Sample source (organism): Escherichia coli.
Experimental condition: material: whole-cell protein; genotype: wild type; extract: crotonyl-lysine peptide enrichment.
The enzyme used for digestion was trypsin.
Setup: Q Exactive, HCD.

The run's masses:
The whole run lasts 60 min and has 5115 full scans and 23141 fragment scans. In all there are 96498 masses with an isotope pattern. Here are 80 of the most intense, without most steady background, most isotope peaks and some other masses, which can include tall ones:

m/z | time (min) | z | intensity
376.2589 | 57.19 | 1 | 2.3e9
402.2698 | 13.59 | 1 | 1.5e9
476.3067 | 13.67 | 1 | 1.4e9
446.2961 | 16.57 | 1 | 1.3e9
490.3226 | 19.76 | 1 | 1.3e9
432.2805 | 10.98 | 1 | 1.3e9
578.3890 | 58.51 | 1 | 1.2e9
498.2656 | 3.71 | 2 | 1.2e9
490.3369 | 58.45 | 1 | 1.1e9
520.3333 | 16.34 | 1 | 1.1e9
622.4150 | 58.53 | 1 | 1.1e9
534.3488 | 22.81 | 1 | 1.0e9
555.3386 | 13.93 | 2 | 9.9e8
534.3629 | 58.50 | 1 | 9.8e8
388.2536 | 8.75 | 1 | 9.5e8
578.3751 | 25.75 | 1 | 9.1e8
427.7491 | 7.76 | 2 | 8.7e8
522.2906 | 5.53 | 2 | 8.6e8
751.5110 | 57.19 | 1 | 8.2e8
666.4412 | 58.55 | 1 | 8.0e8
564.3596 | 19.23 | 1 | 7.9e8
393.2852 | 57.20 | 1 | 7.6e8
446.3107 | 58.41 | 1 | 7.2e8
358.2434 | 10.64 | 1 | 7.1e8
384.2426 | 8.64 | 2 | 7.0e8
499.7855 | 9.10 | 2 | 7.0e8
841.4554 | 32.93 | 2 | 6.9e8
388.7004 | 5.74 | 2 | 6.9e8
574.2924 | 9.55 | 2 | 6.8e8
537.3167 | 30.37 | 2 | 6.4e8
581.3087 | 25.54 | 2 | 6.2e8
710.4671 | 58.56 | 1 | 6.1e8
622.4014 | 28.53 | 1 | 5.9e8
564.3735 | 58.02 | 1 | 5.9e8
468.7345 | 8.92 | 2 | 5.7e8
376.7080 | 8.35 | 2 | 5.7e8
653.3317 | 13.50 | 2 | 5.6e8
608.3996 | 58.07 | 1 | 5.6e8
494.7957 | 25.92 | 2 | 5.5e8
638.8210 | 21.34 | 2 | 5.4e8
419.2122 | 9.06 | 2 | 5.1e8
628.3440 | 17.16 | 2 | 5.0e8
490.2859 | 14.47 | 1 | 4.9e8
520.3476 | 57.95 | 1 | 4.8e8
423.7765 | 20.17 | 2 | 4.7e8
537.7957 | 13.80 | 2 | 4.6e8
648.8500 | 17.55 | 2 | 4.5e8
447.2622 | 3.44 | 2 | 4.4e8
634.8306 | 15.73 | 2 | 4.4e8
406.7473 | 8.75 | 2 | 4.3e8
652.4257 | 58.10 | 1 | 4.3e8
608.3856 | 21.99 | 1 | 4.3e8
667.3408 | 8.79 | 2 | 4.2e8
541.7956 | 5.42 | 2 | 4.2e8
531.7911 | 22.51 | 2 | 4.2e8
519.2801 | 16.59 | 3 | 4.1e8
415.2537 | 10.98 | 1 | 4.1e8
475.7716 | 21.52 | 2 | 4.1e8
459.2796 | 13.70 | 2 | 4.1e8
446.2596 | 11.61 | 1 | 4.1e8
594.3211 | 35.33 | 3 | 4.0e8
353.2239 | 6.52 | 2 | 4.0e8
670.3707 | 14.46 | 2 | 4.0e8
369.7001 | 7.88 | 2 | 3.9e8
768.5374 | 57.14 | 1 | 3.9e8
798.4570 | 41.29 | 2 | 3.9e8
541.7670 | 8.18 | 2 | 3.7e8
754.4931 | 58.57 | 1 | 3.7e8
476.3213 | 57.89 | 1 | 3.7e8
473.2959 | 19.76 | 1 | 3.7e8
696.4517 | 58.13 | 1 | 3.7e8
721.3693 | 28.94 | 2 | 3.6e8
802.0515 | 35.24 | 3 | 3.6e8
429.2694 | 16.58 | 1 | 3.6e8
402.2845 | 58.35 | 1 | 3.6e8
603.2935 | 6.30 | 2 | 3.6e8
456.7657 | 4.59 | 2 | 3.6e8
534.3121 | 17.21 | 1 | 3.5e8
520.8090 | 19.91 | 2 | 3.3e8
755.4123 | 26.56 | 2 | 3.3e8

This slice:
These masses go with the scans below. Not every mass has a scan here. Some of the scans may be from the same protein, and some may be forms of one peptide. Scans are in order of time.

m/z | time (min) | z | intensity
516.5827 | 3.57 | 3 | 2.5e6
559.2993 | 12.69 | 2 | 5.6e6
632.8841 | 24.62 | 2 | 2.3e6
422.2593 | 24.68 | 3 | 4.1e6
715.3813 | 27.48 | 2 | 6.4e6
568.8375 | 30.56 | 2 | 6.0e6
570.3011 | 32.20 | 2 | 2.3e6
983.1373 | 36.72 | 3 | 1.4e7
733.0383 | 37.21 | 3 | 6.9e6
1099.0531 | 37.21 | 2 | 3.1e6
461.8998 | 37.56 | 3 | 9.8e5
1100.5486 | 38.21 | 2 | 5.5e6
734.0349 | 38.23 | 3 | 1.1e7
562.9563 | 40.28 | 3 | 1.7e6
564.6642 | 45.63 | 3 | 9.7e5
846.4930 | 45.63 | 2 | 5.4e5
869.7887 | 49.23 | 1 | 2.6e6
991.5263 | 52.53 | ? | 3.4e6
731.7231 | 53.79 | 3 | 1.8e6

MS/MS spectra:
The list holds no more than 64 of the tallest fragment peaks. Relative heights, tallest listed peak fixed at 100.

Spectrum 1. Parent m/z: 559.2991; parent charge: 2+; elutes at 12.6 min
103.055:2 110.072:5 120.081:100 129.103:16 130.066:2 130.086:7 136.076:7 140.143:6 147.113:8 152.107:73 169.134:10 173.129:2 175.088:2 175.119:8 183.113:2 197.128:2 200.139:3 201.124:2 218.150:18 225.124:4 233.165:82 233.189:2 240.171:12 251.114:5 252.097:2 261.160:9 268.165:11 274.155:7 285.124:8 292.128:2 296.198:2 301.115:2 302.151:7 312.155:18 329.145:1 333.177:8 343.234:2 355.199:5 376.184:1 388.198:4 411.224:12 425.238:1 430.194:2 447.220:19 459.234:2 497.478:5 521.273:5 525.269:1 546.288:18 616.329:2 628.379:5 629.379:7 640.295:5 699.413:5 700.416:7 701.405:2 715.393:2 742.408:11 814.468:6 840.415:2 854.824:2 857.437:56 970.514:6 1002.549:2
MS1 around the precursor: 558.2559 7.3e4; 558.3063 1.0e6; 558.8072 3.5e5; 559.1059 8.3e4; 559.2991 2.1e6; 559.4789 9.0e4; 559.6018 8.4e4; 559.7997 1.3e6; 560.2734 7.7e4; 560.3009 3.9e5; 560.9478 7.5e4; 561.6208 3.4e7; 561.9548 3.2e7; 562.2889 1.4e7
Likeliest peptide: FIDK[Crotonyl]VNDAK - 0.99
Protein: Putative glucose-6-phosphate 1-epimerase (yeaD, P39173)
Fragment ions:
y1 +K: 147.113
y2 +A: 218.150
y3 +D: 333.177
y4 +N: 447.220
y5 +V: 546.288
y6 +K[Crotonyl]: 742.408
y7 +D: 857.437
y8 +I: 970.514
b2 +FI: 261.160
b3 +D: 376.184
y1-18: 129.103
y1-17: 130.086
y2-18: 200.139
y2-17: 201.124
y4-17: 430.194
y7-17: 840.415
a2: 233.165
internal K[Crotonyl]V: 296.198
internal NDA: 301.115
internal DK[Crotonyl]: 312.155
internal VND: 329.145
internal DK[Crotonyl]V: 411.224
internal IDK[Crotonyl]: 425.238
internal DK[Crotonyl]VN: 525.269
F immonium: 120.081

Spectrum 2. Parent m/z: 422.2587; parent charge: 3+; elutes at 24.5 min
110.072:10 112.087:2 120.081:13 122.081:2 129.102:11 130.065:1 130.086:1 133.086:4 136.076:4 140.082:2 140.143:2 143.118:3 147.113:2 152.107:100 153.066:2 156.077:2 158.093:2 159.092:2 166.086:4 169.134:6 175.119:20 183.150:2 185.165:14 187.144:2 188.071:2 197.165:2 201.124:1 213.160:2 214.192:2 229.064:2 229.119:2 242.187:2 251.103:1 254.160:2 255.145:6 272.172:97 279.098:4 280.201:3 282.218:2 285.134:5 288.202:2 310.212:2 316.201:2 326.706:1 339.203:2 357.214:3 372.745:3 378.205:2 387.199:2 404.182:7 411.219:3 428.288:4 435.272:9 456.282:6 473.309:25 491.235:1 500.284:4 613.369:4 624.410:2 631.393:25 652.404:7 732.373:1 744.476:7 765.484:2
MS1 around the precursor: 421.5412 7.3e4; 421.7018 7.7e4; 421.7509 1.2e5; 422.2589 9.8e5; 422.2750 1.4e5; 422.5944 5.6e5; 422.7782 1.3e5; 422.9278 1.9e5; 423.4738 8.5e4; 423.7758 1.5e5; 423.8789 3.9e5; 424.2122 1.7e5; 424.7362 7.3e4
Likeliest peptide: KIDVK[Crotonyl]ILDPR - 0.99
Protein: Deoxyuridine 5'-triphosphate nucleotidohydrolase (dut, P64007)
Fragment ions:
y1 +R: 175.119
y2 +P: 272.172
y3 +D: 387.199
y4 +L: 500.284
y5 +I: 613.369
b2 +KI: 242.187
b3 +D: 357.214
b4 +V: 456.282
b5 +K[Crotonyl]: 652.404
b5^2+: 326.706
b6 +I: 765.484
y1-17: 158.093
y2-18: 254.160
y2-17: 255.145
b3-18: 339.203
a2: 214.192
a4: 428.288
a5: 624.410
R-17 immonium: 112.087

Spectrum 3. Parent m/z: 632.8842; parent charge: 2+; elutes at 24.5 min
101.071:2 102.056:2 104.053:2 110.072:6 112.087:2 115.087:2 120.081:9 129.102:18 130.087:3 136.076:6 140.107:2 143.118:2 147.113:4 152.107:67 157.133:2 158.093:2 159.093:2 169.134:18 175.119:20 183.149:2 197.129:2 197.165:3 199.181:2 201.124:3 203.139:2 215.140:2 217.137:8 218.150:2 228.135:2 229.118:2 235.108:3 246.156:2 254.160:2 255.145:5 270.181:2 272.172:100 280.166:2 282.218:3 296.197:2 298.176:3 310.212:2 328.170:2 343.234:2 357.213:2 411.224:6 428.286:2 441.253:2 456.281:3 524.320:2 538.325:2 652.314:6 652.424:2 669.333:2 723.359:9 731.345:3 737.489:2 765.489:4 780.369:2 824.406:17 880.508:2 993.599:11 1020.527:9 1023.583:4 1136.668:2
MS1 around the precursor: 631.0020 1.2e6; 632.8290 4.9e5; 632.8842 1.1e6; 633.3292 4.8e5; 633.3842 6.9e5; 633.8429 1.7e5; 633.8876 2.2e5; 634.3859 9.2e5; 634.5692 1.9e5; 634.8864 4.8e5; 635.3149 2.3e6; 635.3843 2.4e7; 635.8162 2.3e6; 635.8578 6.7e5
Same neutral mass as scan 2, in a different charge state and at about the same time. The peaks in common include scan 2's b3, b4, b6, y1 and y2.
Likeliest peptide: KIDVK[Crotonyl]ILDPR - 0.99
Protein: Deoxyuridine 5'-triphosphate nucleotidohydrolase (dut, P64007)
Fragment ions:
y1 +R: 175.119
y2 +P: 272.172
y8: 1023.583
y9 +I: 1136.668
b3 +KID: 357.213
b4 +V: 456.281
b6 +K[Crotonyl]I: 765.489
b8 +LD: 993.599
y1-17: 158.093
y2-18: 254.160
y2-17: 255.145
a4: 428.286
a6: 737.489
internal DVK[Crotonyl]: 411.224
internal K[Crotonyl]ILD: 538.325
R-17 immonium: 112.087

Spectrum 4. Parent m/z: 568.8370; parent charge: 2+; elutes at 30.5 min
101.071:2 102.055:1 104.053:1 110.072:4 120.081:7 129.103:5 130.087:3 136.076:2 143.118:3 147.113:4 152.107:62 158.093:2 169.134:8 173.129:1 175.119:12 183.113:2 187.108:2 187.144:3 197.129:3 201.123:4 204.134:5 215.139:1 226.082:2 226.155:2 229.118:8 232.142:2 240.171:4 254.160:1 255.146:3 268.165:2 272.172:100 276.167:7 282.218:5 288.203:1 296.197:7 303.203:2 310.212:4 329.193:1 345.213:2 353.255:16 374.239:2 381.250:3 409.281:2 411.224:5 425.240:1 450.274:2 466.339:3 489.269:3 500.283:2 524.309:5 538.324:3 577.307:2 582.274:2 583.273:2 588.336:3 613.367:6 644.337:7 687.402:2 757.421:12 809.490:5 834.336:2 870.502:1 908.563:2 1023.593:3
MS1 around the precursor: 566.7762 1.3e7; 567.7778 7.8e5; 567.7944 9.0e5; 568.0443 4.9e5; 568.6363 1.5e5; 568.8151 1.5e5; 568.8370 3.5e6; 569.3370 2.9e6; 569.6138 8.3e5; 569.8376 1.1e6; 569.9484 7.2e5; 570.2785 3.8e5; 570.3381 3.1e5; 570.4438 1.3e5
Compared with scan 3, the neutral mass is about 128.09 Da lighter. Recurring here: that scan's y1, y2 and y8. Shifted by that mass: that scan's b3 to 229.118 (b2 here).
Likeliest peptide: IDVK[Crotonyl]ILDPR - 0.99
Protein: Deoxyuridine 5'-triphosphate nucleotidohydrolase (dut, P64007)
Fragment ions:
y1 +R: 175.119
y2 +P: 272.172
y4 +LD: 500.283
y5 +I: 613.367
y6 +K[Crotonyl]: 809.490
y7 +V: 908.563
y8 +D: 1023.593
b2 +ID: 229.118
b4 +VK[Crotonyl]: 524.309
y1-17: 158.093
y2-18: 254.160
y2-17: 255.146
a2: 201.123
internal VK[Crotonyl]I: 409.281
internal DVK[Crotonyl]: 411.224
internal K[Crotonyl]ILD: 538.324

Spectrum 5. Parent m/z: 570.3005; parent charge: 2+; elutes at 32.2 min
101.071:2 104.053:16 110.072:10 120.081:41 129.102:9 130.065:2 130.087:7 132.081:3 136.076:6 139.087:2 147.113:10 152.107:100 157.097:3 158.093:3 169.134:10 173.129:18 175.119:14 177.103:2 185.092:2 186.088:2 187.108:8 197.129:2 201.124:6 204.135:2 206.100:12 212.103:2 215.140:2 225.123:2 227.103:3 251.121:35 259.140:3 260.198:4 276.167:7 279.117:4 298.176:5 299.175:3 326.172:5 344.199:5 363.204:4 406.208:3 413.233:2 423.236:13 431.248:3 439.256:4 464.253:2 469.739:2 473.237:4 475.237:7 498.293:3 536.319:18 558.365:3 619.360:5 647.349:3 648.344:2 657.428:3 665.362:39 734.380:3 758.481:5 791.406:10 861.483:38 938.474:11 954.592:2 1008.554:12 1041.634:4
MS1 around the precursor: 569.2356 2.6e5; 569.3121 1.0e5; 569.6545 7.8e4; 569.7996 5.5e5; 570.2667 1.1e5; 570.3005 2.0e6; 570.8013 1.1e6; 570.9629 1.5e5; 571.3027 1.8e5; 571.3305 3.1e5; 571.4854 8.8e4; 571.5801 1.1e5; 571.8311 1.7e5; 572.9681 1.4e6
Likeliest peptide: MFK[Crotonyl]EIFTR - 0.99
Protein: Magnesium-transporting ATPase, P-type 1 (mgtA, P0ABB9)
Fragment ions:
y1 +R: 175.119
y2 +T: 276.167
y3 +F: 423.236
y4 +I: 536.319
y5 +E: 665.362
y6 +K[Crotonyl]: 861.483
y6^2+: 431.248
y7 +F: 1008.554
b2 +MF: 279.117
b3 +K[Crotonyl]: 475.237
y1-17: 158.093
y2-17: 259.140
y3-17: 406.208
y5-18: 647.349
a2: 251.121
internal K[Crotonyl]E-28: 298.176
internal K[Crotonyl]E: 326.172
internal FK[Crotonyl]: 344.199
internal K[Crotonyl]EI: 439.256
internal FK[Crotonyl]E: 473.237
M immonium: 104.053
F immonium: 120.081

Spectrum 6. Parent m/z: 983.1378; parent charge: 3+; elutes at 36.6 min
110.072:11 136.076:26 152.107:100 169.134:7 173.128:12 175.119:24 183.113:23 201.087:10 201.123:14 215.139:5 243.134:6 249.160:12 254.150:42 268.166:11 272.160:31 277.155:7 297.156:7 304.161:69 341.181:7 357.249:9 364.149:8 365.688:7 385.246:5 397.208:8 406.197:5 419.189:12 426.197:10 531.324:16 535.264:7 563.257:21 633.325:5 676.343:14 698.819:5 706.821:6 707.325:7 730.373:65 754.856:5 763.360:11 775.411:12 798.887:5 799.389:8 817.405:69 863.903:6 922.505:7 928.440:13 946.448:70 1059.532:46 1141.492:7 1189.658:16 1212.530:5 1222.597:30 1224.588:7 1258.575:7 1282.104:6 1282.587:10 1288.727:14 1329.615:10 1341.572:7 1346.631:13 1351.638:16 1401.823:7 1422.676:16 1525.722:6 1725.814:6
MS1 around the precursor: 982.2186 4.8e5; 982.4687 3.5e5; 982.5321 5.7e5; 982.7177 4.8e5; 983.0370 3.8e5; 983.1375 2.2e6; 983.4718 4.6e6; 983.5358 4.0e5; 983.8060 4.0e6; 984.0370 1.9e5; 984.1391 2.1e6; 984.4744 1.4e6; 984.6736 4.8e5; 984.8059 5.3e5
Likeliest peptide: ISALSDNGEHFSAK[Crotonyl]AEYLESPTIDER - 0.99
Protein: Lon protease (lon, P0A9M0)
Fragment ions:
y1 +R: 175.119
y2 +E: 304.161
y3 +D: 419.189
y5 +TI: 633.325
y6 +P: 730.373
y6^2+: 365.688
y7 +S: 817.405
y8 +E: 946.448
y9 +L: 1059.532
y10 +Y: 1222.597
y11 +E: 1351.638
y12 +A: 1422.676
b2 +IS: 201.123
b3 +A: 272.160
b4 +L: 385.246
b12: 1258.575
b13 +A: 1329.615
b14 +K[Crotonyl]: 1525.722
b15^2+ +A: 798.887
b16 +E: 1725.814
y7-18: 799.389
y8-18: 928.440
b2-18: 183.113
b3-18: 254.150
b14-17^2+: 754.856
a2: 173.128
a4: 357.249
internal AE: 201.087
internal TI: 215.139
internal LE: 243.134
internal YL-28: 249.160
internal AK[Crotonyl]: 268.166
internal YL: 277.155
internal AEY: 364.149
internal K[Crotonyl]AE: 397.208
internal EYL: 406.197
H immonium: 110.072
Y immonium: 136.076

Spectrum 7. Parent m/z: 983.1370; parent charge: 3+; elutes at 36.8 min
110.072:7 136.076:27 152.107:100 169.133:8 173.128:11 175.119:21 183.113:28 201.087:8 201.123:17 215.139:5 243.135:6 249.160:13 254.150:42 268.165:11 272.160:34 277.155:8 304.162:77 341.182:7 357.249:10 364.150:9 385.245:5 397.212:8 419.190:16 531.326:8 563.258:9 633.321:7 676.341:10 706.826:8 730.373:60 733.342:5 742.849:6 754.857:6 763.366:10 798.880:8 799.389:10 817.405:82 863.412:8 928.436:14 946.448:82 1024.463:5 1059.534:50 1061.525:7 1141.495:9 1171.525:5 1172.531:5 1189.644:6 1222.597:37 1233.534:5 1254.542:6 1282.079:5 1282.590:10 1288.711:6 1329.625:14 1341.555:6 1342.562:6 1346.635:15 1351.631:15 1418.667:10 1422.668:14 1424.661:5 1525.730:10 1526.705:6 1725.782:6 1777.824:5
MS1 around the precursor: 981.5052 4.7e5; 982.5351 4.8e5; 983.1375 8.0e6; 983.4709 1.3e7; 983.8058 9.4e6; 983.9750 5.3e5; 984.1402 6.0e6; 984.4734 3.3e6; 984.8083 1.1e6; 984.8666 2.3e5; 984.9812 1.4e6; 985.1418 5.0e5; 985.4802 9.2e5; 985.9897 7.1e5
Same precursor as scan 6 and at about the same time. Shared peaks include scan 6's y5, y6, y7, y8, y9, y10, y11 and y12.
Likeliest peptide: ISALSDNGEHFSAK[Crotonyl]AEYLESPTIDER - 0.99
Protein: Lon protease (lon, P0A9M0)
Fragment ions:
y1 +R: 175.119
y2 +E: 304.162
y3 +D: 419.190
y5 +TI: 633.321
y6 +P: 730.373
y7 +S: 817.405
y8 +E: 946.448
y9 +L: 1059.534
y10 +Y: 1222.597
y11 +E: 1351.631
y12 +A: 1422.668
y22^2+: 1282.079
b2 +IS: 201.123
b3 +A: 272.160
b4 +L: 385.245
b10: 1024.463
b11 +F: 1171.525
b14 +SAK[Crotonyl]: 1525.730
b14^2+: 763.366
b15^2+ +A: 798.880
b16^2+ +E: 863.412
y7-18: 799.389
y8-18: 928.436
y20-17^2+: 1172.531
b2-18: 183.113
b3-18: 254.150
b14-17^2+: 754.857
a2: 173.128
a4: 357.249
internal AE: 201.087
internal TI: 215.139
internal LE: 243.135
internal YL-28: 249.160
internal AK[Crotonyl]: 268.165
internal YL: 277.155
internal AEY: 364.150
H immonium: 110.072
Y immonium: 136.076
y22^2+ 13C: 1282.590

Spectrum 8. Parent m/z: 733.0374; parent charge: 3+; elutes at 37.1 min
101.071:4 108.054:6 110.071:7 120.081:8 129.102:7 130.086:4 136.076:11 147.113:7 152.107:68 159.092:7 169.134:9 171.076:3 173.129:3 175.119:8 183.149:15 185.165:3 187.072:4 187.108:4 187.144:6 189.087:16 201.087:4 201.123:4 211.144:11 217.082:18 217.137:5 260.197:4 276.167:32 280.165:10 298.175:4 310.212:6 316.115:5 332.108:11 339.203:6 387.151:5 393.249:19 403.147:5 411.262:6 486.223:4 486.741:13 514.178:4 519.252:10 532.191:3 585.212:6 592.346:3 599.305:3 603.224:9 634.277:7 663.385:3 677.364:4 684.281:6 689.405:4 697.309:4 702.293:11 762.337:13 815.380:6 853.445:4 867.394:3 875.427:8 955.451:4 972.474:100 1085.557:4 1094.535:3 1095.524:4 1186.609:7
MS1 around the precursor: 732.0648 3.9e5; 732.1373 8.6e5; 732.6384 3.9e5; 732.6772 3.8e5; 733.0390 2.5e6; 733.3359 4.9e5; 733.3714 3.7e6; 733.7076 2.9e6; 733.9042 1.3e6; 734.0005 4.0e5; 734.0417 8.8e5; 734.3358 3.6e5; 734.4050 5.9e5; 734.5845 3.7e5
Likeliest peptide: SEDAEAVLK[Crotonyl]TIPLQDQDTR - 0.99
Protein: Chaperedoxin (cnoX, P77395)
Fragment ions:
y1 +R: 175.119
y2 +T: 276.167
y4 +QD: 519.252
y5 +D: 634.277
y6 +Q: 762.337
y7 +L: 875.427
y8 +P: 972.474
y8^2+: 486.741
y9 +I: 1085.557
y10 +T: 1186.609
b2 +SE: 217.082
b3 +D: 332.108
b4 +A: 403.147
b5 +E: 532.191
b6 +A: 603.224
b7 +V: 702.293
b8 +L: 815.380
y8-17: 955.451
b5-18: 514.178
b6-18: 585.212
b7-18: 684.281
b10-18: 1094.535
b10-17: 1095.524
a2: 189.087
internal IP-28: 183.149
internal DA: 187.072
internal AE: 201.087
internal IP: 211.144
internal K[Crotonyl]T-18: 280.165
internal K[Crotonyl]T: 298.175
internal LK[Crotonyl]: 310.212
internal EDA: 316.115
internal PLQ: 339.203
internal DAEA: 387.151
internal LK[Crotonyl]T-18: 393.249
internal LK[Crotonyl]T: 411.262
Q immonium: 101.071

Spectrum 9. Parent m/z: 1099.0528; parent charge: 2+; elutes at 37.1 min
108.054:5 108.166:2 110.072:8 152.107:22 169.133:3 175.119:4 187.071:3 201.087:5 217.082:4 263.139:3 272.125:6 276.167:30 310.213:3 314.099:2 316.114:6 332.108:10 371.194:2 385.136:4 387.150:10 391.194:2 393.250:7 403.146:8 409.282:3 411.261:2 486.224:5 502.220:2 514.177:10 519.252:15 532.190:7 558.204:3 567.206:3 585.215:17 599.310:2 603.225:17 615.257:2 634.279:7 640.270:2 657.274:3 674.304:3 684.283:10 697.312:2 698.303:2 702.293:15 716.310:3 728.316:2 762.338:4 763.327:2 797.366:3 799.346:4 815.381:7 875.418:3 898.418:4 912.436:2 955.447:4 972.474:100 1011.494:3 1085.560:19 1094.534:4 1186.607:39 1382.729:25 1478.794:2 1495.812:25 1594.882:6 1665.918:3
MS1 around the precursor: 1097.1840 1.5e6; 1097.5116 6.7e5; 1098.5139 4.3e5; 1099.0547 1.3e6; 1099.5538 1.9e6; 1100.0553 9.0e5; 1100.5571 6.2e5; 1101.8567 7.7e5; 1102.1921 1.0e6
The same neutral mass as scan 8, at another charge and at about the same time. Recurring here: that scan's y2, y4, y5, y6, y7, y8, y9 and y10.
Likeliest peptide: SEDAEAVLK[Crotonyl]TIPLQDQDTR - 0.99
Protein: Chaperedoxin (cnoX, P77395)
Fragment ions:
y1 +R: 175.119
y2 +T: 276.167
y3 +D: 391.194
y4 +Q: 519.252
y5 +D: 634.279
y6 +Q: 762.338
y7 +L: 875.418
y8 +P: 972.474
y9 +I: 1085.560
y10 +T: 1186.607
y11 +K[Crotonyl]: 1382.729
y12 +L: 1495.812
y13 +V: 1594.882
y14 +A: 1665.918
b2 +SE: 217.082
b3 +D: 332.108
b4 +A: 403.146
b5 +E: 532.190
b6 +A: 603.225
b7 +V: 702.293
b8 +L: 815.381
b9 +K[Crotonyl]: 1011.494
y4-17: 502.220
y8-17: 955.447
y12-17: 1478.794
b3-18: 314.099
b4-18: 385.136
b5-18: 514.177
b6-18: 585.215
b7-18: 684.283
b8-18: 797.366
b10-18: 1094.534
a7: 674.304
internal DA: 187.071
internal AE: 201.087
internal AEA: 272.125
internal LK[Crotonyl]: 310.213
internal EDA: 316.114
internal AEAV: 371.194
internal DAEA: 387.150
internal LK[Crotonyl]T-18: 393.250
internal VLK[Crotonyl]: 409.282
internal LK[Crotonyl]T: 411.261
internal PLQDQD: 697.312

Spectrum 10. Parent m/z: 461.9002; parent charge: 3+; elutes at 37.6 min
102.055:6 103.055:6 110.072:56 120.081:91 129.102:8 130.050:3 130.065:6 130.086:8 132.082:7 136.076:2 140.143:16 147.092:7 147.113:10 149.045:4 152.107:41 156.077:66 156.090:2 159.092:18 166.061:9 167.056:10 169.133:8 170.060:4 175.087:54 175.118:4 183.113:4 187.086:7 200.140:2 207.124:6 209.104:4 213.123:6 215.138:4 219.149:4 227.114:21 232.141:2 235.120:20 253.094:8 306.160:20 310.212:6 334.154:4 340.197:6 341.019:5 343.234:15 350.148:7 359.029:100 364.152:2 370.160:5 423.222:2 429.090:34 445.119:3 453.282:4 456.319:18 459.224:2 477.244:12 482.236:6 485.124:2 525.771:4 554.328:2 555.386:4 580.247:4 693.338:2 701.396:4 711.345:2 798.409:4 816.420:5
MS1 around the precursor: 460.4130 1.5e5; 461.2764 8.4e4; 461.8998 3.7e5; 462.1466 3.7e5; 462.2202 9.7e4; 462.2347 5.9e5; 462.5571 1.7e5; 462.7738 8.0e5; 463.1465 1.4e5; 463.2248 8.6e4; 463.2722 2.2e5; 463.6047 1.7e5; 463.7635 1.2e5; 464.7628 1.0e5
Likeliest peptide: FWPHDFTLLAH - 0.98
Protein: Putative glucose-6-phosphate 1-epimerase (yeaD, P39173)
Fragment ions:
y1 +H: 156.077
y2 +A: 227.114
y3 +L: 340.197
y4 +L: 453.282
y5 +T: 554.328
y6 +F: 701.396
y7 +D: 816.420
y8^2+ +H: 477.244
y9^2+ +P: 525.771
b2 +FW: 334.154
y2-18: 209.104
y7-18: 798.409
a2: 306.160
internal PHD: 350.148
internal DFT: 364.152
internal PHDFTL: 711.345
H immonium: 110.072
F immonium: 120.081
W immonium: 159.092

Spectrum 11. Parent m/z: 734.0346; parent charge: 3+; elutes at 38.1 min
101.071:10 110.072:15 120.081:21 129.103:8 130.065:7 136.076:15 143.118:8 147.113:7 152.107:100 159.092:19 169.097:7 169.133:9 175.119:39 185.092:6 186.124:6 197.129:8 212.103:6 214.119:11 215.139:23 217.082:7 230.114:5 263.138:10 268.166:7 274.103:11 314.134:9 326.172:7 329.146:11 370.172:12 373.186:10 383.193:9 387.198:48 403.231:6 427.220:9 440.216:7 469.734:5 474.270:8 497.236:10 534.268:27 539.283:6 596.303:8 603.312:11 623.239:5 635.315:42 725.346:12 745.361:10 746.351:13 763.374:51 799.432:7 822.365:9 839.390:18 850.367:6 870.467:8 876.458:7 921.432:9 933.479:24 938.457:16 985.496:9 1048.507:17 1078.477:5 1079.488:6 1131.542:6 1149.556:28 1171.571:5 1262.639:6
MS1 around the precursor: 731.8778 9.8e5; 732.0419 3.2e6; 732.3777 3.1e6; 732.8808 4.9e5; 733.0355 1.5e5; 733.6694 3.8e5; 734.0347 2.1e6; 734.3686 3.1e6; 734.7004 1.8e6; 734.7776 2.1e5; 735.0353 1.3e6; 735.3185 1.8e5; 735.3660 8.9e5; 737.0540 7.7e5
Likeliest peptide: VNDAK[Crotonyl]ENVLTDGIQTFPDR - 0.99
Protein: Putative glucose-6-phosphate 1-epimerase (yeaD, P39173)
Fragment ions:
y1 +R: 175.119
y3 +PD: 387.198
y4 +F: 534.268
y5 +T: 635.315
y6 +Q: 763.374
y7 +I: 876.458
y8 +G: 933.479
y9 +D: 1048.507
y10 +T: 1149.556
y11 +L: 1262.639
b2 +VN: 214.119
b3 +D: 329.146
b5 +AK[Crotonyl]: 596.303
b6 +E: 725.346
b7 +N: 839.390
b8 +V: 938.457
b8^2+: 469.734
y3-17: 370.172
y6-18: 745.361
y6-17: 746.351
y6-18^2+: 373.186
y10-18: 1131.542
b7-17: 822.365
b8-17: 921.432
a2: 186.124
internal LT-18: 197.129
internal QT-18: 212.103
internal LT: 215.139
internal TD: 217.082
internal QT: 230.114
internal AK[Crotonyl]: 268.166
internal TDG: 274.103
internal K[Crotonyl]E: 326.172
internal DAK[Crotonyl]: 383.193
internal K[Crotonyl]EN: 440.216
internal NDAK[Crotonyl]: 497.236
internal K[Crotonyl]ENV: 539.283
Q immonium: 101.071
F immonium: 120.081

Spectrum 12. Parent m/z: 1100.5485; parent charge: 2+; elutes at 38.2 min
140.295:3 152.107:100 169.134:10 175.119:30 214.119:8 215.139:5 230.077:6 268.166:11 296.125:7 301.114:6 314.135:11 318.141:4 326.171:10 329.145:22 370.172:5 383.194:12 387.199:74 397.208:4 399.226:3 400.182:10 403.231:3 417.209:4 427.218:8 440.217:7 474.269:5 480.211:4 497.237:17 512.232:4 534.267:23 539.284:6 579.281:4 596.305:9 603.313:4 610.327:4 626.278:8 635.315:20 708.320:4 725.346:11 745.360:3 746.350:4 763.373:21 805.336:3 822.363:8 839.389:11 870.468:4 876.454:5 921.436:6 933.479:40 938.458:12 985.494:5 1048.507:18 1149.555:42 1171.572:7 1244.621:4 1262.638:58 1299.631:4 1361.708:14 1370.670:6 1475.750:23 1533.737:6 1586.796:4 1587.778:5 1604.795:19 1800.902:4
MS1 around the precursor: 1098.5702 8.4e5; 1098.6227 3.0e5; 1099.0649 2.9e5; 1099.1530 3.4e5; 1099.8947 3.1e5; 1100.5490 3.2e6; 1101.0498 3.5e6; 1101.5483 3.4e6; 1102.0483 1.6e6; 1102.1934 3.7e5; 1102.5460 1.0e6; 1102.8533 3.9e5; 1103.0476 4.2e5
The same neutral mass as scan 11, in a different charge state and at about the same time. The peaks in common include scan 11's y4, y5, y6, y7, y8, y9, y10 and y11.
Likeliest peptide: VNDAK[Crotonyl]ENVLTDGIQTFPDR - 0.99
Protein: Putative glucose-6-phosphate 1-epimerase (yeaD, P39173)
Fragment ions:
y1 +R: 175.119
y3 +PD: 387.199
y4 +F: 534.267
y5 +T: 635.315
y6 +Q: 763.373
y7 +I: 876.454
y8 +G: 933.479
y9 +D: 1048.507
y10 +T: 1149.555
y11 +L: 1262.638
y12 +V: 1361.708
y13 +N: 1475.750
y14 +E: 1604.795
y15 +K[Crotonyl]: 1800.902
b2 +VN: 214.119
b3 +D: 329.145
b4 +A: 400.182
b5 +K[Crotonyl]: 596.305
b6 +E: 725.346
b7 +N: 839.389
b8 +V: 938.458
y3-17: 370.172
y6-18: 745.360
y6-17: 746.350
y11-18: 1244.621
y14-18: 1586.796
y14-17: 1587.778
b5-17: 579.281
b6-17: 708.320
b7-17: 822.363
b8-17: 921.436
internal LT: 215.139
internal ND: 230.077
internal AK[Crotonyl]: 268.166
internal NDA: 301.114
internal K[Crotonyl]E: 326.171
internal DAK[Crotonyl]: 383.194
internal AK[Crotonyl]E: 397.208
internal K[Crotonyl]EN: 440.217
internal NDAK[Crotonyl]: 497.237
internal DAK[Crotonyl]E: 512.232
internal K[Crotonyl]ENV: 539.284

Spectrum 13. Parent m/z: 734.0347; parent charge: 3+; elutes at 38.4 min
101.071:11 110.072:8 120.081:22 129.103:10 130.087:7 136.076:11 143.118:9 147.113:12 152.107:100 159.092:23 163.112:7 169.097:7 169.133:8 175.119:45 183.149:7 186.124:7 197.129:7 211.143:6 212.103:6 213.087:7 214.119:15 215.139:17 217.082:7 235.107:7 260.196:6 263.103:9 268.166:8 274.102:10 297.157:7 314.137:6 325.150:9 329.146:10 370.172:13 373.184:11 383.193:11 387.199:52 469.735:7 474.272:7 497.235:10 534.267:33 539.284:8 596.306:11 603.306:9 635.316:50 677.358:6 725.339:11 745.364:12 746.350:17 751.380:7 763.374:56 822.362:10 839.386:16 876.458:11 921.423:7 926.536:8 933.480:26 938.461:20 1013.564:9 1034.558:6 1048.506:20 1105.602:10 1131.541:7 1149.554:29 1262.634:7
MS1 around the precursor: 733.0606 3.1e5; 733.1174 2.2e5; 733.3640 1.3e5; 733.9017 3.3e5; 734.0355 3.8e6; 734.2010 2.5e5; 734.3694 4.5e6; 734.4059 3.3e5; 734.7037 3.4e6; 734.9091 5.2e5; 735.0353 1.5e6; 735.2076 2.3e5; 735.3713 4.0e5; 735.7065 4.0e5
Same neutral mass as scan 12, in a different charge state and at about the same time. Shared peaks include that scan's y4, y5, y6, y7, y8, y9, y10 and y11.
Likeliest peptide: VNDAK[Crotonyl]ENVLTDGIQTFPDR - 0.99
Protein: Putative glucose-6-phosphate 1-epimerase (yeaD, P39173)
Fragment ions:
y1 +R: 175.119
y3 +PD: 387.199
y4 +F: 534.267
y5 +T: 635.316
y6 +Q: 763.374
y7 +I: 876.458
y8 +G: 933.480
y9 +D: 1048.506
y10 +T: 1149.554
y11 +L: 1262.634
b2 +VN: 214.119
b3 +D: 329.146
b5 +AK[Crotonyl]: 596.306
b7 +EN: 839.386
b8 +V: 938.461
b8^2+: 469.735
y3-17: 370.172
y6-18: 745.364
y6-17: 746.350
y6-18^2+: 373.184
y10-18: 1131.541
b7-17: 822.362
b8-17: 921.423
a2: 186.124
internal LT-18: 197.129
internal PD: 213.087
internal LT: 215.139
internal TD: 217.082
internal AK[Crotonyl]: 268.166
internal TDG: 274.102
internal DAK[Crotonyl]: 383.193
internal NDAK[Crotonyl]: 497.235
internal K[Crotonyl]ENV: 539.284
Q immonium: 101.071
F immonium: 120.081

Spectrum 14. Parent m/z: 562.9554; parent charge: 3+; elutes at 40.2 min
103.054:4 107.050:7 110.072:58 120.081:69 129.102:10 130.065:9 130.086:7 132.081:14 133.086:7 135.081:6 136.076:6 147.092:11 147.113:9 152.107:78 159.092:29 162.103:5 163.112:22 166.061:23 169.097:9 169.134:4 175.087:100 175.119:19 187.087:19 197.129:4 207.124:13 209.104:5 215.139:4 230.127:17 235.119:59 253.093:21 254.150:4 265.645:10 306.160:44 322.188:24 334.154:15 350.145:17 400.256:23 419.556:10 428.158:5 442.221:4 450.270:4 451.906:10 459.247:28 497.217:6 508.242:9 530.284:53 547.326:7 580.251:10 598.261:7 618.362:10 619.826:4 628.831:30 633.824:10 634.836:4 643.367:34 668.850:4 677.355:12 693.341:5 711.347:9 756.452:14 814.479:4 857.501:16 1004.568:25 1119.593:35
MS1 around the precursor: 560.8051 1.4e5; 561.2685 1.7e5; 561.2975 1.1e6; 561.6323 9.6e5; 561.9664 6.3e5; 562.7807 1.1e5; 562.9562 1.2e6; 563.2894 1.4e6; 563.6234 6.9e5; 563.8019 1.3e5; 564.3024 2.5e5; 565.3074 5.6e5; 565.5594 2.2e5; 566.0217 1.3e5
Against scan 10, this peptide measures about 303.17 Da heavier. Shared peaks include scan 10's b2. Shifted by that mass: scan 10's y1 to 459.247 (y3 here), y2 to 530.284 (y4 here), y3 to 643.367 (y5 here), y4 to 756.452 (y6 here), y5 to 857.501 (y7 here).
Likeliest peptide: FWPHDFTLLAHFR - 0.99
Protein: Putative glucose-6-phosphate 1-epimerase (yeaD, P39173)
Fragment ions:
y1 +R: 175.119
y2 +F: 322.188
y3 +H: 459.247
y3^2+: 230.127
y4 +A: 530.284
y4^2+: 265.645
y5 +L: 643.367
y6 +L: 756.452
y7 +T: 857.501
y8 +F: 1004.568
y9 +D: 1119.593
y10^2+ +H: 628.831
y10^3+: 419.556
y11^2+ +P: 677.355
y11^3+: 451.906
b2 +FW: 334.154
y3-17: 442.221
y10-18^2+: 619.826
y11-17^2+: 668.850
a2: 306.160
internal TL-18: 197.129
internal PH-28: 207.124
internal AH: 209.104
internal TL: 215.139
internal PH: 235.119
internal HD: 253.093
internal PHD: 350.145
internal PHDF: 497.217
internal PHDFT: 598.261
internal PHDFTL: 711.347
H immonium: 110.072
F immonium: 120.081
W immonium: 159.092

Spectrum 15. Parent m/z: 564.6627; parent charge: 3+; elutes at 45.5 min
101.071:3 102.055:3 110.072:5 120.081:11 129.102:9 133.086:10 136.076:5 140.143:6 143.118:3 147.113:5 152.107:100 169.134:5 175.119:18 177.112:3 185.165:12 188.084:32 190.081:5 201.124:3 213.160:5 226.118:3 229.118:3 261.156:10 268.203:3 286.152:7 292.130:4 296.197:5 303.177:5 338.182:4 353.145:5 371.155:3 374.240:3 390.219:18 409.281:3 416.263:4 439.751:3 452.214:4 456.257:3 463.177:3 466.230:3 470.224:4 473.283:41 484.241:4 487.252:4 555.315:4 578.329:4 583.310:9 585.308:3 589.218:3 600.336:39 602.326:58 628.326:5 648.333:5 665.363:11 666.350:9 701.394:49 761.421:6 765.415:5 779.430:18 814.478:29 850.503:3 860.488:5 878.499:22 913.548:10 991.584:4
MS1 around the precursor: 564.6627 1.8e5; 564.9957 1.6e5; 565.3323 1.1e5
Likeliest peptide: LPDGTVK[Crotonyl]VLVEGLQR - 0.99
Protein: Lon protease (lon, P0A9M0)
Fragment ions:
y1 +R: 175.119
y2 +Q: 303.177
y3 +L: 416.263
y4 +G: 473.283
y5 +E: 602.326
y6 +V: 701.394
y7 +L: 814.478
y8 +V: 913.548
b5: 484.241
b6 +V: 583.310
b7 +K[Crotonyl]: 779.430
b7^2+: 390.219
b8 +V: 878.499
b8^2+: 439.751
b9 +L: 991.584
y2-17: 286.152
y4-17: 456.257
b5-18: 466.230
b7-18: 761.421
b8-18: 860.488
a6: 555.315
a8: 850.503
internal VL-28: 185.165
internal TV: 201.124
internal VL: 213.160
internal VE: 229.118
internal VK[Crotonyl]-28: 268.203
internal VK[Crotonyl]: 296.197
internal PDGT: 371.155
internal K[Crotonyl]VL: 409.281
internal PDGTV: 470.224
internal PDGTVK[Crotonyl]: 666.350
Q immonium: 101.071
E immonium: 102.055

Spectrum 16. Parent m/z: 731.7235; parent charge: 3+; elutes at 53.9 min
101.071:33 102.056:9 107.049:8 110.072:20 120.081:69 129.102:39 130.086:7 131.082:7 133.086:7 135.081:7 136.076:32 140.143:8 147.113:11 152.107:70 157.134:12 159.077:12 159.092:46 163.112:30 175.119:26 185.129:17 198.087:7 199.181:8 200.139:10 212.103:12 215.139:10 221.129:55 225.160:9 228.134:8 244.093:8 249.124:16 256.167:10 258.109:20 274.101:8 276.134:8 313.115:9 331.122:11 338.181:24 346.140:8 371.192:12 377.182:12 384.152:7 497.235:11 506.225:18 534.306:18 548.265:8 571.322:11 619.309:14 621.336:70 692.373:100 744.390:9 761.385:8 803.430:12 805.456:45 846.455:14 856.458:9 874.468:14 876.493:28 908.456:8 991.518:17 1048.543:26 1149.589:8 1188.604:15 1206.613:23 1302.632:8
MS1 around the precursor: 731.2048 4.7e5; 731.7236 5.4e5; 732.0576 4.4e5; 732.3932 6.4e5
Likeliest peptide: TFQEILAALGTGDALASK[Crotonyl]YR - 0.99
Protein: Chaperedoxin (cnoX, P77395)
Fragment ions:
y1 +R: 175.119
y2 +Y: 338.181
y3 +K[Crotonyl]: 534.306
y4 +S: 621.336
y5 +A: 692.373
y6 +L: 805.456
y7 +A: 876.493
y8 +D: 991.518
y9 +G: 1048.543
y10 +T: 1149.589
y11 +G: 1206.613
b2 +TF: 249.124
b3 +Q: 377.182
b4 +E: 506.225
b5 +I: 619.309
b7 +LA: 803.430
b8 +A: 874.468
y11-18: 1188.604
b8-18: 856.458
a2: 221.129
internal GT-28: 131.082
internal LA-28: 157.134
internal GT: 159.077
internal LA: 185.129
internal GDA: 244.093
internal LAA: 256.167
internal QE: 258.109
internal TGD: 274.101
internal FQ: 276.134
internal QEI: 371.192
Q immonium: 101.071
E immonium: 102.056
F immonium: 120.081
Y immonium: 136.076

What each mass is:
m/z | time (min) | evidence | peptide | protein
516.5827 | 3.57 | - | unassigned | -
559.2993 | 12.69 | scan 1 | FIDK[Crotonyl]VNDAK | yeaD
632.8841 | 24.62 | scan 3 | KIDVK[Crotonyl]ILDPR | dut
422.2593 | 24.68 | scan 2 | KIDVK[Crotonyl]ILDPR | dut
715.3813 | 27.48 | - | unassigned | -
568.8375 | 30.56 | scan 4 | IDVK[Crotonyl]ILDPR | dut
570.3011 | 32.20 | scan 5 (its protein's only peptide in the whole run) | MFK[Crotonyl]EIFTR | mgtA (rests on one peptide)
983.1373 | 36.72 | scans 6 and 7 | ISALSDNGEHFSAK[Crotonyl]AEYLESPTIDER | lon
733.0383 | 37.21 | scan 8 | SEDAEAVLK[Crotonyl]TIPLQDQDTR | cnoX
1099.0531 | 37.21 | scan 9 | SEDAEAVLK[Crotonyl]TIPLQDQDTR | cnoX
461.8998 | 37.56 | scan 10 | FWPHDFTLLAH | yeaD
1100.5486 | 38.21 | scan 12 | VNDAK[Crotonyl]ENVLTDGIQTFPDR | yeaD
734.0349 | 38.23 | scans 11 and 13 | VNDAK[Crotonyl]ENVLTDGIQTFPDR | yeaD
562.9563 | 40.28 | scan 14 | FWPHDFTLLAHFR | yeaD
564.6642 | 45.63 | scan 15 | LPDGTVK[Crotonyl]VLVEGLQR | lon
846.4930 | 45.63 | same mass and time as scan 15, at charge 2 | LPDGTVK[Crotonyl]VLVEGLQR | lon
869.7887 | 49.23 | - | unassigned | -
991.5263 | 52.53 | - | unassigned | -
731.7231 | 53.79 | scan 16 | TFQEILAALGTGDALASK[Crotonyl]YR | cnoX

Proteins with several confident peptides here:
- Scans 1, 10, 11, 12, 13 and 14: 4 peptides of Putative glucose-6-phosphate 1-epimerase (yeaD, P39173). These scans cover residues 130-142 and 184-206 of its 294 residues.
- Scans 2, 3 and 4: 2 peptides of Deoxyuridine 5'-triphosphate nucleotidohydrolase (dut, P64007). These scans cover residues 4-13 of its 152 residues.
- Scans 6, 7 and 15: 2 peptides of Lon protease (lon, P0A9M0). These scans cover residues 83-97 and 100-125 of its 784 residues.
- Scans 8, 9 and 16: 2 peptides of Chaperedoxin (cnoX, P77395). These scans cover residues 164-182 and 257-276 of its 284 residues.